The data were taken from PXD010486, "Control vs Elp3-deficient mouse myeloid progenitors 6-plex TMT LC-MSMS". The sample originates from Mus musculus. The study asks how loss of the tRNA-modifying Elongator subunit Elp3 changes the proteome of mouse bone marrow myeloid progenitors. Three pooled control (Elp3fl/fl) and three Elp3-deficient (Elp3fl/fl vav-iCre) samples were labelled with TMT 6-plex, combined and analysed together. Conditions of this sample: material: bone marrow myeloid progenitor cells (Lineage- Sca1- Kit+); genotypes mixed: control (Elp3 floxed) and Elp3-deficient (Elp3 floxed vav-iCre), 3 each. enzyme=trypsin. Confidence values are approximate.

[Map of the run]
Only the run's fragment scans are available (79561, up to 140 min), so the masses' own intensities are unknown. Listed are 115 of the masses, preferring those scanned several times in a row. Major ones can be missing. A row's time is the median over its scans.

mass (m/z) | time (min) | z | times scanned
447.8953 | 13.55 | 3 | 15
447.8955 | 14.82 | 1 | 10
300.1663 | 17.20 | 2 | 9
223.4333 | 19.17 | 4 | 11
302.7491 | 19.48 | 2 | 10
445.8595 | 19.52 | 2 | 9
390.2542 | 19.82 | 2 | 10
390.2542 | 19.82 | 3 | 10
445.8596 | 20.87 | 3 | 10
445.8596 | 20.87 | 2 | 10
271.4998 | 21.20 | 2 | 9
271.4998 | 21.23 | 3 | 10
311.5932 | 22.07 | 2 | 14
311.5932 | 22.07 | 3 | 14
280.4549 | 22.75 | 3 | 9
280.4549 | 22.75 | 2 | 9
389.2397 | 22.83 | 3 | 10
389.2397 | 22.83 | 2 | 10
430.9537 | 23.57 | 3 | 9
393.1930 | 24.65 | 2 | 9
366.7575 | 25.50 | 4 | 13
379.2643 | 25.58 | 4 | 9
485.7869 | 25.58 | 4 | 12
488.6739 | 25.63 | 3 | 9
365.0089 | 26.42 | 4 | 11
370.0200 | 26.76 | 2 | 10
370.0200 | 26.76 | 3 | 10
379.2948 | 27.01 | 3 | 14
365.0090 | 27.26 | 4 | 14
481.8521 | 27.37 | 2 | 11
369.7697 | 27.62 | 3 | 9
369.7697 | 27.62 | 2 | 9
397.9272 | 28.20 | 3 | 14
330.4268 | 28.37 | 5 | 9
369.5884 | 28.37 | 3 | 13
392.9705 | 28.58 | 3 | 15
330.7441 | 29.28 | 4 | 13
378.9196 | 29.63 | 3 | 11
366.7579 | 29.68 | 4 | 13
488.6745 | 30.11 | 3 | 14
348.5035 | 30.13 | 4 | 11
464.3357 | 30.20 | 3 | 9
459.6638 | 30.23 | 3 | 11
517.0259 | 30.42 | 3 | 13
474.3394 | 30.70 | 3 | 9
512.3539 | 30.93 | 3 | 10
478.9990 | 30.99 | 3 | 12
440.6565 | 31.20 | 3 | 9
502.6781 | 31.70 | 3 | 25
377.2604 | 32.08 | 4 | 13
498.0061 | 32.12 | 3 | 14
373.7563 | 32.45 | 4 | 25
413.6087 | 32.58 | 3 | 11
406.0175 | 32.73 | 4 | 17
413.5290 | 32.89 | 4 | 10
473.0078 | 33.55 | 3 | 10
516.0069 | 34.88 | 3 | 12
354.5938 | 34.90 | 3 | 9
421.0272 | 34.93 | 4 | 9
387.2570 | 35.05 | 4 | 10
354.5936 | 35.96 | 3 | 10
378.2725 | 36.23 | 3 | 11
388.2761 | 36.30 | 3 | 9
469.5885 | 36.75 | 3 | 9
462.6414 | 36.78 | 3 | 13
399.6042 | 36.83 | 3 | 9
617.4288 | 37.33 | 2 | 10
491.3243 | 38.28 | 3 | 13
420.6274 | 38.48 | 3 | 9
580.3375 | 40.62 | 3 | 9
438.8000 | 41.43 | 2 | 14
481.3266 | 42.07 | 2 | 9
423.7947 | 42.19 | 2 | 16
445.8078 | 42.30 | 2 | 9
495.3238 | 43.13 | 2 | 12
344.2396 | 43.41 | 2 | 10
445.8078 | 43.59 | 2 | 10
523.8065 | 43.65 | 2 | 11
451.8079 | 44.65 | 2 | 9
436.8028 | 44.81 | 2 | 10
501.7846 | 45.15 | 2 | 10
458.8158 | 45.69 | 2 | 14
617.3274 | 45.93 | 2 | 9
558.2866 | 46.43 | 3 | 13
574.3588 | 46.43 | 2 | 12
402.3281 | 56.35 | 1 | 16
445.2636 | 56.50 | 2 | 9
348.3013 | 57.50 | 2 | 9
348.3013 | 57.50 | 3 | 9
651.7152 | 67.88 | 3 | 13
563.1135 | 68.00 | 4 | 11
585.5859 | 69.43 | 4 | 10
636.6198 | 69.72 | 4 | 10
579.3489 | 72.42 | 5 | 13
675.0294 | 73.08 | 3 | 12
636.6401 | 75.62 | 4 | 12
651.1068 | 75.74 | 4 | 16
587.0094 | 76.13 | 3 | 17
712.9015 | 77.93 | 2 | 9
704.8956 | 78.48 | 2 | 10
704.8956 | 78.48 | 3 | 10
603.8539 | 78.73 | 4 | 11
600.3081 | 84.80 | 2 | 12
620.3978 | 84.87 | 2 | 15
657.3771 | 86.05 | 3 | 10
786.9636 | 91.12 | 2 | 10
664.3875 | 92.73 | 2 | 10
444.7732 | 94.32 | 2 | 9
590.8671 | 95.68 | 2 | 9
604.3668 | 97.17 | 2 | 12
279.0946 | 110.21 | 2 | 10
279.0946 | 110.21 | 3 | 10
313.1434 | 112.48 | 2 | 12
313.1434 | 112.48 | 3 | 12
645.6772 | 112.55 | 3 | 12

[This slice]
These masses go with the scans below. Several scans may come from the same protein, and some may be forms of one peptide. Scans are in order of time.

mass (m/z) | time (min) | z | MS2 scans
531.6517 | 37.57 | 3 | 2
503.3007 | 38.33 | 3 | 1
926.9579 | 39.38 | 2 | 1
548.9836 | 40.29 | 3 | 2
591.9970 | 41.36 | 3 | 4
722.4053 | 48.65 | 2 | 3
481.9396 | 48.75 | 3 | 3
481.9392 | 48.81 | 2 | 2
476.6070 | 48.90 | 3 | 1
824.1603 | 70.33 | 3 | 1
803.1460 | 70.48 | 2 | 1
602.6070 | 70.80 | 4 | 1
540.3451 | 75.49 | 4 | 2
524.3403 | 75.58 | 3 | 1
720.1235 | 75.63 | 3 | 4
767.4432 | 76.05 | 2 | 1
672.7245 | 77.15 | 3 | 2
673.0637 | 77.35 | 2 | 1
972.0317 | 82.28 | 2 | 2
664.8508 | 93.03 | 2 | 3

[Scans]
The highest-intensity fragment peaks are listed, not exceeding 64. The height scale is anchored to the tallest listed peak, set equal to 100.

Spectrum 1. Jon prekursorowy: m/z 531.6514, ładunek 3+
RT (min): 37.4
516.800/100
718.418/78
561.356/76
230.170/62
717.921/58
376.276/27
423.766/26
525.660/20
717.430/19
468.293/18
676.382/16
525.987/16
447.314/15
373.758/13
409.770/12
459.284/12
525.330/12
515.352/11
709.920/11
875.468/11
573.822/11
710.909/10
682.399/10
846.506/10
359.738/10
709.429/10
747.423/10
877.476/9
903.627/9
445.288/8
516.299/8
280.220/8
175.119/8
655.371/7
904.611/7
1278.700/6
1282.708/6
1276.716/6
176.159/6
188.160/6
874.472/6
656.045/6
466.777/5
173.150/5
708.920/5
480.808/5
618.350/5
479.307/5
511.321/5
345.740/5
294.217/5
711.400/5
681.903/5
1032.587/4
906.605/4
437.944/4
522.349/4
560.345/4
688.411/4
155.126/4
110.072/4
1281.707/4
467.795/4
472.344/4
Top hit: (+229.16)-K(+229.16)MQAN(+0.98)NAK(+229.16)
Probability correct: 0.99
From: Large ribosomal subunit protein eL29 (Rpl29, P47915)
Peak identities: y1 (376.276) | y2 (447.314) | y3 (561.356) | y4 (676.382) | y5 (747.423) | y6 (875.468) | b1++ (294.217) | b2++ (359.738) | b3++ (423.766) | b4++ (459.284) | b5 (1032.587) | b5++ (516.800) | b6++ (573.822) | intact tag (230.170)

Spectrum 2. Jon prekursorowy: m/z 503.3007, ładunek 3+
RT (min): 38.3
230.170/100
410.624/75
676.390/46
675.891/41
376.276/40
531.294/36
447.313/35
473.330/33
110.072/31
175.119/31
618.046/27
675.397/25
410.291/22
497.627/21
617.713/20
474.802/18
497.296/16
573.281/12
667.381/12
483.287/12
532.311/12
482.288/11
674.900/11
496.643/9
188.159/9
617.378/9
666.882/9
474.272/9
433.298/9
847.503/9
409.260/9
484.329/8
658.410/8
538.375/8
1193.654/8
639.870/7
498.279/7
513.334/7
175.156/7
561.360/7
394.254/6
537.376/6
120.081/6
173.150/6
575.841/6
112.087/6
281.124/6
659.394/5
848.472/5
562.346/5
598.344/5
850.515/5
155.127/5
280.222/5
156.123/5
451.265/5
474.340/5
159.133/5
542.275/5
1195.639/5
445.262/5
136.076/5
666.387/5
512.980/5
Top hit: (+229.16)-MN(+0.98)K(+229.16)NNAK(+229.16)
Probability correct: 0.65
Lower-ranked matches: (+229.16)-MNK(+229.16)N(+0.98)NAK(+229.16) (0.15)
From: Eukaryotic translation initiation factor 3 subunit C (Eif3c, Q8R1B4)
Peak identities (first sequence): y1 (376.276) | y2 (447.313) | y3 (561.360) | y4 (675.397) | b4++ (474.272) | b5++ (531.294) | precursor-H2O+++ (497.296) | precursor-NH3+++ (497.627) | intact tag (230.170)

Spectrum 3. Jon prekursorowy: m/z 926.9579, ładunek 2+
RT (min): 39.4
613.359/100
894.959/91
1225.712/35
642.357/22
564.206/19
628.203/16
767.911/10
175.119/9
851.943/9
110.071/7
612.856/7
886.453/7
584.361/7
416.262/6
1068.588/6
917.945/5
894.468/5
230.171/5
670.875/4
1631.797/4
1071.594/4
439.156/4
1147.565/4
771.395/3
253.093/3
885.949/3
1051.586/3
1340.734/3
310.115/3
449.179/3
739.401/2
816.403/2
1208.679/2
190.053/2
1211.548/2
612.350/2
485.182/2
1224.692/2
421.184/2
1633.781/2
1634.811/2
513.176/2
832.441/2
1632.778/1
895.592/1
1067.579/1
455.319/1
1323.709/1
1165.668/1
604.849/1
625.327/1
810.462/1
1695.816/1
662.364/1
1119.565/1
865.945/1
Top hit: (+42.01)-M(+15.99)EGHDPK(+229.16)EPEQLR
Probability correct: 0.99
From: a variant or close relative of Heterogeneous nuclear ribonucleoprotein A1 (Hnrnpa1, P49312)
Peak identities: y1 (175.119) | y3 (416.262) | y5 (642.357) | y6 (771.395) | y8 (1225.712) | y8++ (613.359) | y9 (1340.734) | y9++ (670.875) | y10++ (739.401) | y11++ (767.911) | y12++ (832.441) | b1 (190.053) | b4 (513.176) | b5 (628.203) | b8 (1211.548) | y5-NH3 (625.327) | y8-NH3 (1208.679) | y8-NH3++ (604.849) | y9-NH3 (1323.709) | y9-NH3++ (662.364) | b4-CH4SO (449.179) | b5-CH4SO (564.206) | b8-CH4SO (1147.565) | a4 (485.182) | precursor-CH4SO++ (894.959) | precursor-H2O++ (917.945) | internal HD (253.093) | internal GHD (310.115) | internal EGHD (439.156) | internal PK(+229.16) (455.319) | internal PK(+229.16)E (584.361) | internal PK(+229.16)EPE (810.462) | Imm-H (110.071) | intact tag (230.171)

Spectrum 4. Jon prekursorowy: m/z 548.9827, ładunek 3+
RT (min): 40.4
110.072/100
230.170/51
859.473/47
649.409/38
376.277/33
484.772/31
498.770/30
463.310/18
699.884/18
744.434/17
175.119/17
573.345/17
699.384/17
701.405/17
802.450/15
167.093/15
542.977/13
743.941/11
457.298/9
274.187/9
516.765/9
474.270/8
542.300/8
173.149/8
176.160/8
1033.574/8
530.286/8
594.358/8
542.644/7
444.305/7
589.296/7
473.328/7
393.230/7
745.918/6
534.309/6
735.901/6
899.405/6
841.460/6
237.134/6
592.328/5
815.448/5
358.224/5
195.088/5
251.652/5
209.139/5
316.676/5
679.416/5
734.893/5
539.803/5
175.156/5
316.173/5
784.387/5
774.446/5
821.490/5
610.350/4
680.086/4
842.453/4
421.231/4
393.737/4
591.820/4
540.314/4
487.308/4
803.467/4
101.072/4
Top hit: (+229.16)-TLEQTGHVSSK(+229.16)
Probability correct: 0.99
From: Ras GTPase-activating-like protein IQGAP2 (Iqgap2, Q3UQ44)
Peak identities: y1 (376.277) | y2 (463.310) | y4 (649.409) | y5++ (393.737) | b2 (444.305) | b3 (573.345) | b4 (701.405) | b5 (802.450) | b6 (859.473) | b7++ (498.770) | b9++ (591.820) | b6-H2O (841.460) | b6-NH3 (842.453) | precursor-H2O+++ (542.977) | internal GH-CO (167.093) | internal GH (195.088) | internal HV-CO (209.139) | internal HV (237.134) | Imm-Q (101.072) | Imm-H (110.072) | intact tag (230.170)

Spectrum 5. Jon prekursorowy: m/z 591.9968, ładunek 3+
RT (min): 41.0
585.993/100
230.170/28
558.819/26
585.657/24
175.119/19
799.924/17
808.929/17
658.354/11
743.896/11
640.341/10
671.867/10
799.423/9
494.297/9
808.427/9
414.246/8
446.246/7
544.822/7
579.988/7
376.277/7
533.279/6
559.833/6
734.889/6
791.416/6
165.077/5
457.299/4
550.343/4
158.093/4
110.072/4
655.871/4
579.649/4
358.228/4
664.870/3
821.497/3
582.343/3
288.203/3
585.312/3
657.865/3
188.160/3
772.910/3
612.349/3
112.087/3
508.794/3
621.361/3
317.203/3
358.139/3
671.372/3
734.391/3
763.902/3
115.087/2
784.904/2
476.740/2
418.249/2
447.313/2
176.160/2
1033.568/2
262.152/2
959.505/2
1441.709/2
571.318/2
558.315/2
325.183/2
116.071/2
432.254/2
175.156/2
Top hit: no peptide assigned

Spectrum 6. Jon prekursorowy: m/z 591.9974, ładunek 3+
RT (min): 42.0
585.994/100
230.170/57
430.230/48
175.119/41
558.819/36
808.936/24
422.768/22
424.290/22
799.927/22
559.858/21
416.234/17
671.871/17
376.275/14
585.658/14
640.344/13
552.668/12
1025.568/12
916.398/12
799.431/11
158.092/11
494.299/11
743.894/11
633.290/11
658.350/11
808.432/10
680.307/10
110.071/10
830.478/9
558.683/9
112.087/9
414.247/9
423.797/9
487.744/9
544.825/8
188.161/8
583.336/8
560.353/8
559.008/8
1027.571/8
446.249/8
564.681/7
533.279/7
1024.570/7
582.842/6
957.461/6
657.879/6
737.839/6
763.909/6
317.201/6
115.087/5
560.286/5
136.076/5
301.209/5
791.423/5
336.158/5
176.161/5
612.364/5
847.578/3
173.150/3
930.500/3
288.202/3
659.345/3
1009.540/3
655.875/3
Top hit: (+229.16)-SESPK(+229.16)EP(+15.99)EQLR
Probability correct: 0.55
From: Heterogeneous nuclear ribonucleoprotein A1 (Hnrnpa1, P49312), if the peptide is right
Peak identities: y1 (175.119) | y2 (288.202) | y5 (658.350) | b1 (317.201) | b2 (446.249) | b3 (533.279) | b5++ (494.299) | b6++ (558.819) | b9++ (743.894) | y1-NH3 (158.092) | y5-H2O (640.344) | y9-H2O++ (655.875) | b10-H2O++ (791.423) | precursor-H2O+++ (585.994) | Imm-R-NH3 (112.087) | intact tag (230.170)

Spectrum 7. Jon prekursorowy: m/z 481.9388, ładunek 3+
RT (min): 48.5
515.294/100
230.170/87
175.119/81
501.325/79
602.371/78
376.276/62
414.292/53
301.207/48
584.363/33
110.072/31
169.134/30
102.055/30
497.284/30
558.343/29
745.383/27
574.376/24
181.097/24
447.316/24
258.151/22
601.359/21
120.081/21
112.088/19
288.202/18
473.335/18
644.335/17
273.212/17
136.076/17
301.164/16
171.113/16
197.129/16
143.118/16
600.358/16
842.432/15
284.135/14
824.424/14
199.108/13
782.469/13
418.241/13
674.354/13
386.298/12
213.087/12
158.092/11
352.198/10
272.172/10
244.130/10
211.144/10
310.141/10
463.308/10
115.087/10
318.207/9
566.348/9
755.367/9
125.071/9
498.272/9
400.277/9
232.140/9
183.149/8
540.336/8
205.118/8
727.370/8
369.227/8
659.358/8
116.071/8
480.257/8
Top hit: (+229.16)-ALSTPTEP(+15.99)VQR
Probability correct: 0.55
From: Proteasome subunit beta type-10 (Psmb10, O35955), if the peptide is right
Peak identities: y1 (175.119) | y4 (515.294) | y4++ (258.151) | y5 (644.335) | y6 (745.383) | y7 (842.432) | b1 (301.207) | b2 (414.292) | b3 (501.325) | b4 (602.371) | y1-NH3 (158.092) | y4-H2O (497.284) | y4-NH3 (498.272) | y6-H2O (727.370) | y7-H2O (824.424) | b4-H2O (584.363) | b6-H2O (782.469) | a1 (273.212) | a2 (386.298) | a4 (574.376) | internal TP-CO (171.113) | internal TP-H2O (181.097) | internal TP (199.108) | Imm-E (102.055) | Imm-R-NH3 (112.088) | intact tag (230.170)

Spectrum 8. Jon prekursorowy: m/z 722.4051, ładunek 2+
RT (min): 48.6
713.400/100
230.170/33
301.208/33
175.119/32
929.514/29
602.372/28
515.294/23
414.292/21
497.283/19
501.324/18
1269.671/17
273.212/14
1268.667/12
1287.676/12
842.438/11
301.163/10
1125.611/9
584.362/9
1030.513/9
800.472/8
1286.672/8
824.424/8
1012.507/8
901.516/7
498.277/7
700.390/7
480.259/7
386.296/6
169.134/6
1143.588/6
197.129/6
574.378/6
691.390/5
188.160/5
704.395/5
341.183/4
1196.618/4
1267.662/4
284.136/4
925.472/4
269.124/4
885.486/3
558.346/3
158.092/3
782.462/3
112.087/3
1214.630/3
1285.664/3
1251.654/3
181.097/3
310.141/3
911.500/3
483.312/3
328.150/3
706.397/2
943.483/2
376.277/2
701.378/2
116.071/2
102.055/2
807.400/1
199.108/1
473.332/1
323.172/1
Top hit: (+229.16)-ALSTPTEP(+15.99)VQR
Probability correct: 0.70
From: Proteasome subunit beta type-10 (Psmb10, O35955), if the peptide is right
Peak identities: y1 (175.119) | y4 (515.294) | y7 (842.438) | y8 (943.483) | y9 (1030.513) | b1 (301.208) | b2 (414.292) | b3 (501.324) | b4 (602.372) | b6 (800.472) | b7 (929.514) | y1-NH3 (158.092) | y4-H2O (497.283) | y7-H2O (824.424) | y8-H2O (925.472) | y9-H2O (1012.507) | b3-H2O (483.312) | b4-H2O (584.362) | b6-H2O (782.462) | b7-H2O (911.500) | a1 (273.212) | a2 (386.296) | a3 (473.332) | a4 (574.378) | a7 (901.516) | precursor-H2O++ (713.400) | internal TP-H2O (181.097) | internal TP (199.108) | internal PTE-H2O (310.141) | internal PTE (328.150) | internal P(+15.99)VQ (341.183) | Imm-E (102.055) | Imm-R-NH3 (112.087) | intact tag (230.170)

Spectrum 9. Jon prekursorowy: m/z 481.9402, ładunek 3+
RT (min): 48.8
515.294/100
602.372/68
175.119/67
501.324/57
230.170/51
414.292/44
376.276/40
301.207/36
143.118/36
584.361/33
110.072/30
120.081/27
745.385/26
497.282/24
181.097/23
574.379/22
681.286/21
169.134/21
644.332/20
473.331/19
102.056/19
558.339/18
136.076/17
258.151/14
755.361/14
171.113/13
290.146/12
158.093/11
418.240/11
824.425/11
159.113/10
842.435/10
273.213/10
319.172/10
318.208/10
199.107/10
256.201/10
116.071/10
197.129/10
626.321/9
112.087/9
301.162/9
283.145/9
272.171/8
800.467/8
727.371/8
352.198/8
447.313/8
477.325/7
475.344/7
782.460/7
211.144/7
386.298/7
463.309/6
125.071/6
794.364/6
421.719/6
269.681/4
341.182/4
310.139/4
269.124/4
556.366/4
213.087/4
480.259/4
Top hit: unassigned

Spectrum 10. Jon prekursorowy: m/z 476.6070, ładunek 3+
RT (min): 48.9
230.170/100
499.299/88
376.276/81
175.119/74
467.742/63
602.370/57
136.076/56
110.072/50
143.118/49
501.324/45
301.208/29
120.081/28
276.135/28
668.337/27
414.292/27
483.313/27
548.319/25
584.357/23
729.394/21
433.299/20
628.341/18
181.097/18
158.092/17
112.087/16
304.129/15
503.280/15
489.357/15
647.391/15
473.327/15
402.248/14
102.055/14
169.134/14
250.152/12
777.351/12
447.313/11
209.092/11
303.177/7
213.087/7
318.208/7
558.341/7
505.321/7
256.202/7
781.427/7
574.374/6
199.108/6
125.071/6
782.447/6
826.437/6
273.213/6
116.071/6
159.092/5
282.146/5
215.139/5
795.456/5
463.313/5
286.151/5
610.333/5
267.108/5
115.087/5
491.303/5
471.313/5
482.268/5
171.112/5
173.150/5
Top hit: (+229.16)-ALSTPTEPVQR
Probability correct: 0.99
From: Proteasome subunit beta type-10 (Psmb10, O35955)
Peak identities: y1 (175.119) | y2 (303.177) | y3 (402.248) | y4 (499.299) | y4++ (250.152) | y5 (628.341) | y6 (729.394) | y7 (826.437) | b1 (301.208) | b2 (414.292) | b3 (501.324) | b4 (602.370) | y1-NH3 (158.092) | y2-NH3 (286.151) | y4-NH3 (482.268) | y5-H2O (610.333) | b3-H2O (483.313) | b4-H2O (584.357) | a1 (273.213) | a3 (473.327) | a4 (574.374) | Imm-E (102.055) | Imm-R-NH3 (112.087) | intact tag (230.170)

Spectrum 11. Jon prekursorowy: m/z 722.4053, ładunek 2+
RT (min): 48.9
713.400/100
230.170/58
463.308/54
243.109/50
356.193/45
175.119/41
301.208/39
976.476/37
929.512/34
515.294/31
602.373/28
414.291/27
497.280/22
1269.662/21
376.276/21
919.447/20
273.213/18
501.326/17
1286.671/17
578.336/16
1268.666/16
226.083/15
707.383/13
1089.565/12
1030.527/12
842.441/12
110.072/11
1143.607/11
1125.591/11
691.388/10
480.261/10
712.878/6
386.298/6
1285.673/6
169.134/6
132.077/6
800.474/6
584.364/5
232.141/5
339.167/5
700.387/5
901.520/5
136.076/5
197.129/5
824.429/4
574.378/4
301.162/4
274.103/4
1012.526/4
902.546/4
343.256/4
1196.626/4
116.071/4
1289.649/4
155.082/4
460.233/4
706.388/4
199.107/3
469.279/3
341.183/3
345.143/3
Against scan 10, the neutral mass is about 16.00 Da heavier. The peaks in common include that scan's b1, b2, b3, b4 and y1. Moved by the same mass: that scan's y4 to 515.294, y7 to 842.441.
Top hit: (+229.16)-ALSTPTEP(+15.99)VQR
Probability correct: 0.70
From: Proteasome subunit beta type-10 (Psmb10, O35955), if the peptide is right
Peak identities: y1 (175.119) | y4 (515.294) | y7 (842.441) | y9 (1030.527) | y10 (1143.607) | b1 (301.208) | b2 (414.291) | b3 (501.326) | b4 (602.373) | b6 (800.474) | b7 (929.512) | y7-H2O (824.429) | y10-H2O (1125.591) | b4-H2O (584.364) | a1 (273.213) | a2 (386.298) | a4 (574.378) | a7 (901.520) | precursor-H2O++ (713.400) | internal TP (199.107) | internal P(+15.99)VQ (341.183) | intact tag (230.170)

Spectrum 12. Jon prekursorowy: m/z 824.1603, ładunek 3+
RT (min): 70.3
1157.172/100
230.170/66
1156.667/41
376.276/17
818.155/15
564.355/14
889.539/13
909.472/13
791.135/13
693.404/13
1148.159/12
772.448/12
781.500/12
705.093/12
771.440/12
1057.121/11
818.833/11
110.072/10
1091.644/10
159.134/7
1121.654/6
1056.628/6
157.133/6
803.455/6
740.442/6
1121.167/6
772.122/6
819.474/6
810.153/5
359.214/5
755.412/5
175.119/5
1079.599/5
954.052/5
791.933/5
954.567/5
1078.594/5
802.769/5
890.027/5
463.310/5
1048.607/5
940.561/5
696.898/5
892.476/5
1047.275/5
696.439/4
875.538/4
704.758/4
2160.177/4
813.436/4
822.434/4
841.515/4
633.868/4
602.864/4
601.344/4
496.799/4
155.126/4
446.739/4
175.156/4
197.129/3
Top hit: (+229.16)-EFK(+229.16)EVLK(+229.16)SEETSK(+229.16)
Probability correct: 0.99
From: Ubiquitin-conjugating enzyme E2 K (Ube2k, P61087)
Peak identities: y1 (376.276) | y2 (463.310) | y3 (564.355) | y4 (693.404) | y5 (822.434) | y6 (909.472) | y7++ (633.868) | y12++ (1056.628) | y12+++ (704.758) | b1 (359.214) | b4++ (496.799) | b5 (1091.644) | b6++ (602.864) | b7++ (781.500) | b9++ (889.539) | b10++ (954.052) | precursor-H2O+++ (818.155) | intact tag (230.170) | y12++ 13C (1057.121)

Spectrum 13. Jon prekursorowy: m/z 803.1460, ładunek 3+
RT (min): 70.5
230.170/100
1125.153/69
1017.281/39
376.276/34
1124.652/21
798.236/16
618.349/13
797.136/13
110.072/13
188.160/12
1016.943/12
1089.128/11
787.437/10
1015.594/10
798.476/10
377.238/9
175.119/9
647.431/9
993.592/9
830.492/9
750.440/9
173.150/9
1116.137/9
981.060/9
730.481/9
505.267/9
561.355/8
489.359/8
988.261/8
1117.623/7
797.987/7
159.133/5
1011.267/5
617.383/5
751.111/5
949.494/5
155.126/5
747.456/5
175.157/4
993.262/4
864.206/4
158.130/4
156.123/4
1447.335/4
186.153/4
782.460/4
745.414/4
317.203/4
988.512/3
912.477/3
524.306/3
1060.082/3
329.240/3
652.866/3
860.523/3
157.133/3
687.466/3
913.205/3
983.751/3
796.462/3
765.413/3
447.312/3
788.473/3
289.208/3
Top hit: (+229.16)-FFYK(+229.16)EK(+229.16)ESVNAK(+229.16) isolated at M+1
Probability correct: 0.99
From: Ubiquitin carboxyl-terminal hydrolase 14 (Usp14, Q9JMA1)
Peak identities: y1 (376.276) | y2 (447.312) | y3 (561.355) | y5 (747.456) | y7++ (617.383) | y9++ (860.523) | y11++ (1015.594) | b1 (377.238) | b2 (524.306) | b7++ (830.492) | precursor-NH3+++ (797.136) | intact tag (230.170)

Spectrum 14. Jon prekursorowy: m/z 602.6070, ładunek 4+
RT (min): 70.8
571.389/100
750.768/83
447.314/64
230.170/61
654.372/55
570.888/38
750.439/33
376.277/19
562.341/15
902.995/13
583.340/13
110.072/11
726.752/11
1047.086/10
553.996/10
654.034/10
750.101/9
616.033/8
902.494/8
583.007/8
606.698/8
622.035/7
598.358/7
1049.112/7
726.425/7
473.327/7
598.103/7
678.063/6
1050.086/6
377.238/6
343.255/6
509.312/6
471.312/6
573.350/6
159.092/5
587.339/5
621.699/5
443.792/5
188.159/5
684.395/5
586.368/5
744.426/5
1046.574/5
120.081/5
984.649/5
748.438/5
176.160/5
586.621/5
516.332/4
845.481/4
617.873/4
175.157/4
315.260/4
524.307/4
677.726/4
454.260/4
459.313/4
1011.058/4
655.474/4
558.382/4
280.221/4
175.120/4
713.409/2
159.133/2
Top hit: (+229.16)-FFYK(+229.16)EK(+229.16)ESVN(+0.98)AK(+229.16)
Probability correct: 0.99
From: Ubiquitin carboxyl-terminal hydrolase 14 (Usp14, Q9JMA1)
Peak identities: y1 (376.277) | y2 (447.314) | y3 (562.341) | y5 (748.438) | y7++ (617.873) | y11+++ (677.726) | b1 (377.238) | b2 (524.307) | b5++ (587.339) | b7+++ (553.996) | b8+++ (583.007) | b9+++ (616.033) | b10+++ (654.372) | precursor-H2O++++ (598.103) | precursor-NH3++++ (598.358) | Imm-F (120.081) | intact tag (230.170) | b8+++ 13C (583.340) | y11+++ 13C (678.063)

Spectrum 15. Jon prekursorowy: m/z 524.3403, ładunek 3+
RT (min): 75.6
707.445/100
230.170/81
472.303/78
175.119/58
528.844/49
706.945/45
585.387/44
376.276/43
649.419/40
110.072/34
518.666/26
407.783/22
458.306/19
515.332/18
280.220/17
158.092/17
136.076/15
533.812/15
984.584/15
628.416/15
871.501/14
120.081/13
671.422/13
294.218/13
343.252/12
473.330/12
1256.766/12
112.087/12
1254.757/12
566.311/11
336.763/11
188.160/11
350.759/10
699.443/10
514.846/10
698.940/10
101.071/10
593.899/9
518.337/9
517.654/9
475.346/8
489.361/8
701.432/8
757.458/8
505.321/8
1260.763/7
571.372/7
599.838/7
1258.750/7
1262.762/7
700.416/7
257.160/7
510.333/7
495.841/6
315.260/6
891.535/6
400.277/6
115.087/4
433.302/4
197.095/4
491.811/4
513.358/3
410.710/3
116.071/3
Top hit: (+229.16)-K(+229.16)LNEILQVR
Probability correct: 0.99
From: Eukaryotic translation initiation factor 3 subunit C (Eif3c, Q8R1B4)
Peak identities: y1 (175.119) | y4 (515.332) | y5 (628.416) | y6 (757.458) | y7 (871.501) | y8 (984.584) | b1++ (294.218) | b2++ (350.759) | b3++ (407.783) | b4++ (472.303) | b5++ (528.844) | b6++ (585.387) | b7++ (649.419) | y1-NH3 (158.092) | y2-NH3 (257.160) | precursor-H2O+++ (518.337) | precursor-NH3+++ (518.666) | Imm-Q (101.071) | Imm-R-NH3 (112.087) | intact tag (230.170)

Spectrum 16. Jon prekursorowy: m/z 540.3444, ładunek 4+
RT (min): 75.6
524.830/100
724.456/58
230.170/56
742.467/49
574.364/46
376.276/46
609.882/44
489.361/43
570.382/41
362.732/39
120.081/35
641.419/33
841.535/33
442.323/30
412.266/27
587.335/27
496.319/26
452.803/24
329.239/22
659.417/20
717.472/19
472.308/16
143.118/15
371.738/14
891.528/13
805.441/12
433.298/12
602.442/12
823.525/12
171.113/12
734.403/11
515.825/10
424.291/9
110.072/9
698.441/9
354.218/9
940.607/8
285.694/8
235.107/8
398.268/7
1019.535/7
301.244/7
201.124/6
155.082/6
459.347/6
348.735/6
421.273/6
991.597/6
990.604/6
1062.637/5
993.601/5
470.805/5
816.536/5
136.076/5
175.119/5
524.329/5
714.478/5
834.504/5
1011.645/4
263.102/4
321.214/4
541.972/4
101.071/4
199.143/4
Top hit: (+229.16)-VLQATVVAVGSGGK(+229.16)GK(+229.16)
Probability correct: 0.99
From: 10 kDa heat shock protein, mitochondrial (Hspe1, Q64433)
Peak identities: y1 (376.276) | y2 (433.298) | y4++ (424.291) | y5++ (452.803) | y6++ (496.319) | y7++ (524.830) | y8++ (574.364) | y9++ (609.882) | y10++ (659.417) | b1 (329.239) | b2 (442.323) | b3 (570.382) | b4 (641.419) | b5 (742.467) | b6 (841.535) | b7 (940.607) | b8 (1011.645) | y7-H2O++ (515.825) | b5-H2O (724.456) | b6-H2O (823.525) | a1 (301.244) | internal VA-CO (143.118) | internal VA (171.113) | internal VV (199.143) | internal TV (201.124) | internal GGK(+229.16) (472.308) | Imm-Q (101.071) | intact tag (230.170)

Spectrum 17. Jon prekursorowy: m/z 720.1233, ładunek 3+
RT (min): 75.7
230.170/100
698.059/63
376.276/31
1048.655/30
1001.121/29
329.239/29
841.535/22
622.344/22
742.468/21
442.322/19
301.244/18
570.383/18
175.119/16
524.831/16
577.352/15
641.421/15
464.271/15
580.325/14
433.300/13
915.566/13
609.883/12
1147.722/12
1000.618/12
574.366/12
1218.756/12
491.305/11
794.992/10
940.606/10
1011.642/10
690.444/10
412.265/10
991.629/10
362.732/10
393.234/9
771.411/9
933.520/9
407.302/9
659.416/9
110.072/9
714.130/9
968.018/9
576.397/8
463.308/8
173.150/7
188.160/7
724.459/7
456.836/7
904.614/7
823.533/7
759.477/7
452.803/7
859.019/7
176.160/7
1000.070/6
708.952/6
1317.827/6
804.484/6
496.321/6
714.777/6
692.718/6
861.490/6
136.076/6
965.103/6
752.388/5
The same neutral mass as scan 16, in a different charge state and at about the same time. The peaks in common include that scan's y1, y2, y5++, y6++, y7++, y8++, y9++ and y10++.
Top hit: (+229.16)-VLQATVVAVGSGGK(+229.16)GK(+229.16)
Probability correct: 0.99
From: 10 kDa heat shock protein, mitochondrial (Hspe1, Q64433)
Peak identities: y1 (376.276) | y2 (433.300) | y5++ (452.803) | y6 (991.629) | y6++ (496.321) | y7 (1048.655) | y7++ (524.831) | y8 (1147.722) | y8++ (574.366) | y9 (1218.756) | y9++ (609.883) | y10 (1317.827) | y10++ (659.416) | y11++ (708.952) | y12++ (759.477) | y13++ (794.992) | y14++ (859.019) | y15++ (915.566) | b1 (329.239) | b2 (442.322) | b3 (570.383) | b4 (641.421) | b5 (742.468) | b6 (841.535) | b7 (940.606) | b8 (1011.642) | b5-H2O (724.459) | b6-H2O (823.533) | a1 (301.244) | intact tag (230.170)

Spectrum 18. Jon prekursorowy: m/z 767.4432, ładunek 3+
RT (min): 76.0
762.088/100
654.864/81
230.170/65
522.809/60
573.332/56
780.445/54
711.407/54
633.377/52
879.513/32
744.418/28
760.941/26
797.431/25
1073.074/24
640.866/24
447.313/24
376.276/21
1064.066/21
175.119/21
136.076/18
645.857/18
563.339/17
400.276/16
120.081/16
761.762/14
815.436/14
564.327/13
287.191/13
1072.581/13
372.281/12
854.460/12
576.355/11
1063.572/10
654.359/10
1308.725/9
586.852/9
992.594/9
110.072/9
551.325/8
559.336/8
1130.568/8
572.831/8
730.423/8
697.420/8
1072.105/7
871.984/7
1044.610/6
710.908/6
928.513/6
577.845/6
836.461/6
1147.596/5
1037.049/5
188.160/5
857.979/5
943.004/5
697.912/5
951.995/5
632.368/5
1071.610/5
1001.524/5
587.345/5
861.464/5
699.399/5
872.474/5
Top hit: (+229.16)-K(+229.16)SPASDTYIVFGEAK(+229.16)
Probability correct: 0.99
From: Nascent polypeptide-associated complex subunit alpha (Naca, Q60817)
Peak identities: y1 (376.276) | y2 (447.313) | y3 (576.355) | y4 (633.377) | y5 (780.445) | y6 (879.513) | y7 (992.594) | b6 (1044.610) | b6++ (522.809) | b7++ (573.332) | b8 (1308.725) | b8++ (654.864) | b9++ (711.407) | b10++ (760.941) | b7-H2O++ (564.327) | b8-H2O++ (645.857) | precursor-NH3+++ (761.762) | Imm-F (120.081) | Imm-Y (136.076) | intact tag (230.170)

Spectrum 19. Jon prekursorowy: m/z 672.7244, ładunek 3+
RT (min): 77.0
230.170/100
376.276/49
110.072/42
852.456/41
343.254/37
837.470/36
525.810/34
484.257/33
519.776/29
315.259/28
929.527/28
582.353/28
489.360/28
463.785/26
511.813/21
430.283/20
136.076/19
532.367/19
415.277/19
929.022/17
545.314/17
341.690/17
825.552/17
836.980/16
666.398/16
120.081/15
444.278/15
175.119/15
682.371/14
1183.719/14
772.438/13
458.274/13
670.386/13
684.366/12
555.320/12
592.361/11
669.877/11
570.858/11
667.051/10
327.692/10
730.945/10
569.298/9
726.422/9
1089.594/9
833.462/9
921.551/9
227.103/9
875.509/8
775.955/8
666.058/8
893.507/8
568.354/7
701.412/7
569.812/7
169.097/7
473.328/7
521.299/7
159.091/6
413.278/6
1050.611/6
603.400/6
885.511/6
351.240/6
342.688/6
Top hit: (+229.16)-IPETYPFNPPK(+229.16)VR
Probability correct: 0.30
Lower-ranked matches: (+229.16)-K(+229.16)NWYLPAPEVSPR isolated at M+1 (0.25)
From: Ubiquitin-conjugating enzyme E2 K (Ube2k, P61087), if the peptide is right
Peak identities (first sequence): y1 (175.119) | y5 (825.552) | y5++ (413.278) | y8 (1183.719) | y8++ (592.361) | y12++ (837.470) | b1 (343.254) | b5 (833.462) | a1 (315.259) | precursor-NH3+++ (667.051) | Imm-F (120.081) | Imm-Y (136.076) | intact tag (230.170)

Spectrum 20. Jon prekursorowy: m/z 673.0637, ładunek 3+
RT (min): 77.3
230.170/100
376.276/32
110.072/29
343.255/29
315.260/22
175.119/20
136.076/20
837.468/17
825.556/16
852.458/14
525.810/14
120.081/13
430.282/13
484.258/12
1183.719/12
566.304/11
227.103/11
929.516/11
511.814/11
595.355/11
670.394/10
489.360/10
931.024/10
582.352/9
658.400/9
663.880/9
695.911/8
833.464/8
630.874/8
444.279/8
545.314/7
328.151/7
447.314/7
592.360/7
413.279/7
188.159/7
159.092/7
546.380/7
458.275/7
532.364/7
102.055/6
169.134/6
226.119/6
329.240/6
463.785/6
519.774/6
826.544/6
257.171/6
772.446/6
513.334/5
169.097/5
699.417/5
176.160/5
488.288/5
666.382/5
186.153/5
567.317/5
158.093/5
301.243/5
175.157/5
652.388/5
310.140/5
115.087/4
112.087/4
Top hit: (+229.16)-IPETYPFNPPK(+229.16)VR isolated at M+1
Probability correct: 0.60
From: Ubiquitin-conjugating enzyme E2 K (Ube2k, P61087), if the peptide is right
Peak identities: y1 (175.119) | y5 (825.556) | y5++ (413.279) | y8 (1183.719) | y8++ (592.360) | y12++ (837.468) | b1 (343.255) | b4 (670.394) | b5 (833.464) | y1-NH3 (158.093) | b4-H2O (652.388) | a1 (315.260) | internal PET-H2O (310.140) | internal PET (328.151) | Imm-E (102.055) | Imm-R-NH3 (112.087) | Imm-F (120.081) | Imm-Y (136.076) | intact tag (230.170)

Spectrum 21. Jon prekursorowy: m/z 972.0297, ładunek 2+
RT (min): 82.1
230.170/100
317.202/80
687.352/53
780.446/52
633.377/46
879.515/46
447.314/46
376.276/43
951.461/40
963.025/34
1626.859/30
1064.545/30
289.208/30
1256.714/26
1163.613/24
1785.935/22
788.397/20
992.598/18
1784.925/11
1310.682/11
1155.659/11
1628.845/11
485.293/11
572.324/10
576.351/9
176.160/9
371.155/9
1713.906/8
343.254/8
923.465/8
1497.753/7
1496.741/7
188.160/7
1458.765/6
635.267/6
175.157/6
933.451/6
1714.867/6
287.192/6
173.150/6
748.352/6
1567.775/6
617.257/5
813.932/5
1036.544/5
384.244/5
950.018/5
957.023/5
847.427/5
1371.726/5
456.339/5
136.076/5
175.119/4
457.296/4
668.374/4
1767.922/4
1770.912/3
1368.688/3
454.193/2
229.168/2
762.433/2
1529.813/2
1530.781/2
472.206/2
Relative to scan 18, this peptide measures about 357.26 Da lighter. The peaks in common include scan 18's y1, y2, y3, y4, y5, y6 and y7. Shifted by that mass: that scan's b6 to 687.352 (b5 here), b8 to 951.461 (b7 here).
Top hit: (+229.16)-SPASDTYIVFGEAK(+229.16)
Probability correct: 0.99
From: Nascent polypeptide-associated complex subunit alpha (Naca, Q60817)
Peak identities: y1 (376.276) | y2 (447.314) | y3 (576.351) | y4 (633.377) | y5 (780.446) | y6 (879.515) | y7 (992.598) | y8 (1155.659) | y9 (1256.714) | y10 (1371.726) | y11 (1458.765) | y12 (1529.813) | y13 (1626.859) | y13++ (813.932) | b1 (317.202) | b3 (485.293) | b4 (572.324) | b5 (687.352) | b6 (788.397) | b7 (951.461) | b8 (1064.545) | b9 (1163.613) | b10 (1310.682) | b12 (1496.741) | b13 (1567.775) | y5-H2O (762.433) | b7-H2O (933.451) | a1 (289.208) | a3 (457.296) | a7 (923.465) | a8 (1036.544) | precursor-H2O++ (963.025) | internal PASD (371.155) | internal PASDT (472.206) | internal PASDTY (635.267) | Imm-Y (136.076) | intact tag (230.170) | b12 13C (1497.753)

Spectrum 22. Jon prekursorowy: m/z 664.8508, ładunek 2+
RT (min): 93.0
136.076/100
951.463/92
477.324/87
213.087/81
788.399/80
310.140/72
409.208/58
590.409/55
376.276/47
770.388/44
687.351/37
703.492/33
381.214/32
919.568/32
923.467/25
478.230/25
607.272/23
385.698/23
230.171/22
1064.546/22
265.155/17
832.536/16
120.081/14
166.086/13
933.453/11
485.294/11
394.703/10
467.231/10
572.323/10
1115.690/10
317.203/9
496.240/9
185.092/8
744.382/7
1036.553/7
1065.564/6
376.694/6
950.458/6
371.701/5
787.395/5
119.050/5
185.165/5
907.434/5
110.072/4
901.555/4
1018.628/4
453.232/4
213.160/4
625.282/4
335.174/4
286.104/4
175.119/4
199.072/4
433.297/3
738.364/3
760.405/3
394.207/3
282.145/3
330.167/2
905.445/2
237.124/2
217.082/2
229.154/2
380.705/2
Against scan 21, this peptide measures about 614.36 Da lighter. The peaks in common include scan 21's b1, b3, b4, b5, b6, b7 and b8. Moved by the same mass: scan 21's y5 to 166.086 (y1 here), y6 to 265.155 (y2 here).
Top hit: (+229.16)-SPASDTYIVF
Probability correct: 0.99
From: Nascent polypeptide-associated complex subunit alpha (Naca, Q60817)
Peak identities: y1 (166.086) | y2 (265.155) | b1 (317.203) | b3 (485.294) | b4 (572.323) | b5 (687.351) | b6 (788.399) | b7 (951.463) | b8 (1064.546) | b6-H2O (770.388) | b7-H2O (933.453) | a6 (760.405) | a7 (923.467) | a8 (1036.553) | Imm-F (120.081) | Imm-Y (136.076) | intact tag (230.171)

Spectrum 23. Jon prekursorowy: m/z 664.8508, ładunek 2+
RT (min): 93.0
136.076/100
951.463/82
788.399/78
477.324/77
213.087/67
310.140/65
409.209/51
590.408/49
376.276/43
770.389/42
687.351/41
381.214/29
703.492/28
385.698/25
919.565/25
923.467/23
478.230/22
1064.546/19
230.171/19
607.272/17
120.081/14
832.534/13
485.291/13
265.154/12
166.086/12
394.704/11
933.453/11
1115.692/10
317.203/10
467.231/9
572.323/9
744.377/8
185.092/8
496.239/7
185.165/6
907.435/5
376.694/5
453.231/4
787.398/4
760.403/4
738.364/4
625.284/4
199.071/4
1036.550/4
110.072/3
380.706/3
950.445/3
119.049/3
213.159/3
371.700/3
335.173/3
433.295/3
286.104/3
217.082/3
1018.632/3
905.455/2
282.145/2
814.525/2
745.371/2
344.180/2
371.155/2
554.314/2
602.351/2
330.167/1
Same precursor as scan 22 and at about the same time. Shared peaks include that scan's b3, b4, b5, b6, b7, b8, y1 and y2.
Top hit: (+229.16)-SPASDTYIVF
Probability correct: 0.99
From: Nascent polypeptide-associated complex subunit alpha (Naca, Q60817)
Peak identities: y1 (166.086) | y2 (265.154) | b1 (317.203) | b3 (485.291) | b4 (572.323) | b5 (687.351) | b6 (788.399) | b7 (951.463) | b8 (1064.546) | b4-H2O (554.314) | b6-H2O (770.389) | b7-H2O (933.453) | a6 (760.403) | a7 (923.467) | a8 (1036.550) | internal PASD (371.155) | Imm-F (120.081) | Imm-Y (136.076) | intact tag (230.171)

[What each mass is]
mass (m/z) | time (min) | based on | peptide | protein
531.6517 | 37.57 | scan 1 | (+229.16)-K(+229.16)MQAN(+0.98)NAK(+229.16) | Rpl29
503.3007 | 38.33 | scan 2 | (+229.16)-MN(+0.98)K(+229.16)NNAK(+229.16) (site uncertain) | Eif3c
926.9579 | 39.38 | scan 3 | (+42.01)-M(+15.99)EGHDPK(+229.16)EPEQLR | a variant or close relative of Hnrnpa1
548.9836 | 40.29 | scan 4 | (+229.16)-TLEQTGHVSSK(+229.16) | Iqgap2
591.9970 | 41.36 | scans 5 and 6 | (+229.16)-SESPK(+229.16)EP(+15.99)EQLR (uncertain) | Hnrnpa1, if the peptide is right
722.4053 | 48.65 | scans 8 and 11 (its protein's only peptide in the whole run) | (+229.16)-ALSTPTEP(+15.99)VQR (uncertain) | Psmb10, if the peptide is right (rests on one peptide)
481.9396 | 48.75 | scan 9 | unlabelled | -
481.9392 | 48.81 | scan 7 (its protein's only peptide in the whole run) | (+229.16)-ALSTPTEP(+15.99)VQR (uncertain) | Psmb10, if the peptide is right (rests on one peptide)
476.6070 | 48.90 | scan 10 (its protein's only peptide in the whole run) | (+229.16)-ALSTPTEPVQR | Psmb10 (rests on one peptide)
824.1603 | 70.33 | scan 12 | (+229.16)-EFK(+229.16)EVLK(+229.16)SEETSK(+229.16) | Ube2k
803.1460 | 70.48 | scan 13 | (+229.16)-FFYK(+229.16)EK(+229.16)ESVNAK(+229.16) isolated at M+1 | Usp14
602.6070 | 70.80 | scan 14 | (+229.16)-FFYK(+229.16)EK(+229.16)ESVN(+0.98)AK(+229.16) | Usp14
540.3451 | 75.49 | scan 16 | (+229.16)-VLQATVVAVGSGGK(+229.16)GK(+229.16) | Hspe1
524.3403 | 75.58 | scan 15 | (+229.16)-K(+229.16)LNEILQVR | Eif3c
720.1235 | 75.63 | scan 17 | (+229.16)-VLQATVVAVGSGGK(+229.16)GK(+229.16) | Hspe1
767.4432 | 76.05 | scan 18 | (+229.16)-K(+229.16)SPASDTYIVFGEAK(+229.16) | Naca
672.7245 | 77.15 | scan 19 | (+229.16)-IPETYPFNPPK(+229.16)VR (only a guess) | Ube2k, if the peptide is right
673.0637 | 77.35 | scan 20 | (+229.16)-IPETYPFNPPK(+229.16)VR isolated at M+1 (uncertain) | Ube2k, if the peptide is right
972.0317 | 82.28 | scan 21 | (+229.16)-SPASDTYIVFGEAK(+229.16) | Naca
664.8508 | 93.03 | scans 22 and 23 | (+229.16)-SPASDTYIVF | Naca

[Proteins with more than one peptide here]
- Scans 2 and 15: 2 peptides of Eukaryotic translation initiation factor 3 subunit C (Eif3c, Q8R1B4). These scans cover residues 130-136 and 330-338 of its 911 residues.
- Scans 18, 21, 22 and 23: 3 peptides of Nascent polypeptide-associated complex subunit alpha (Naca, Q60817). These scans cover residues 113-127 of its 215 residues.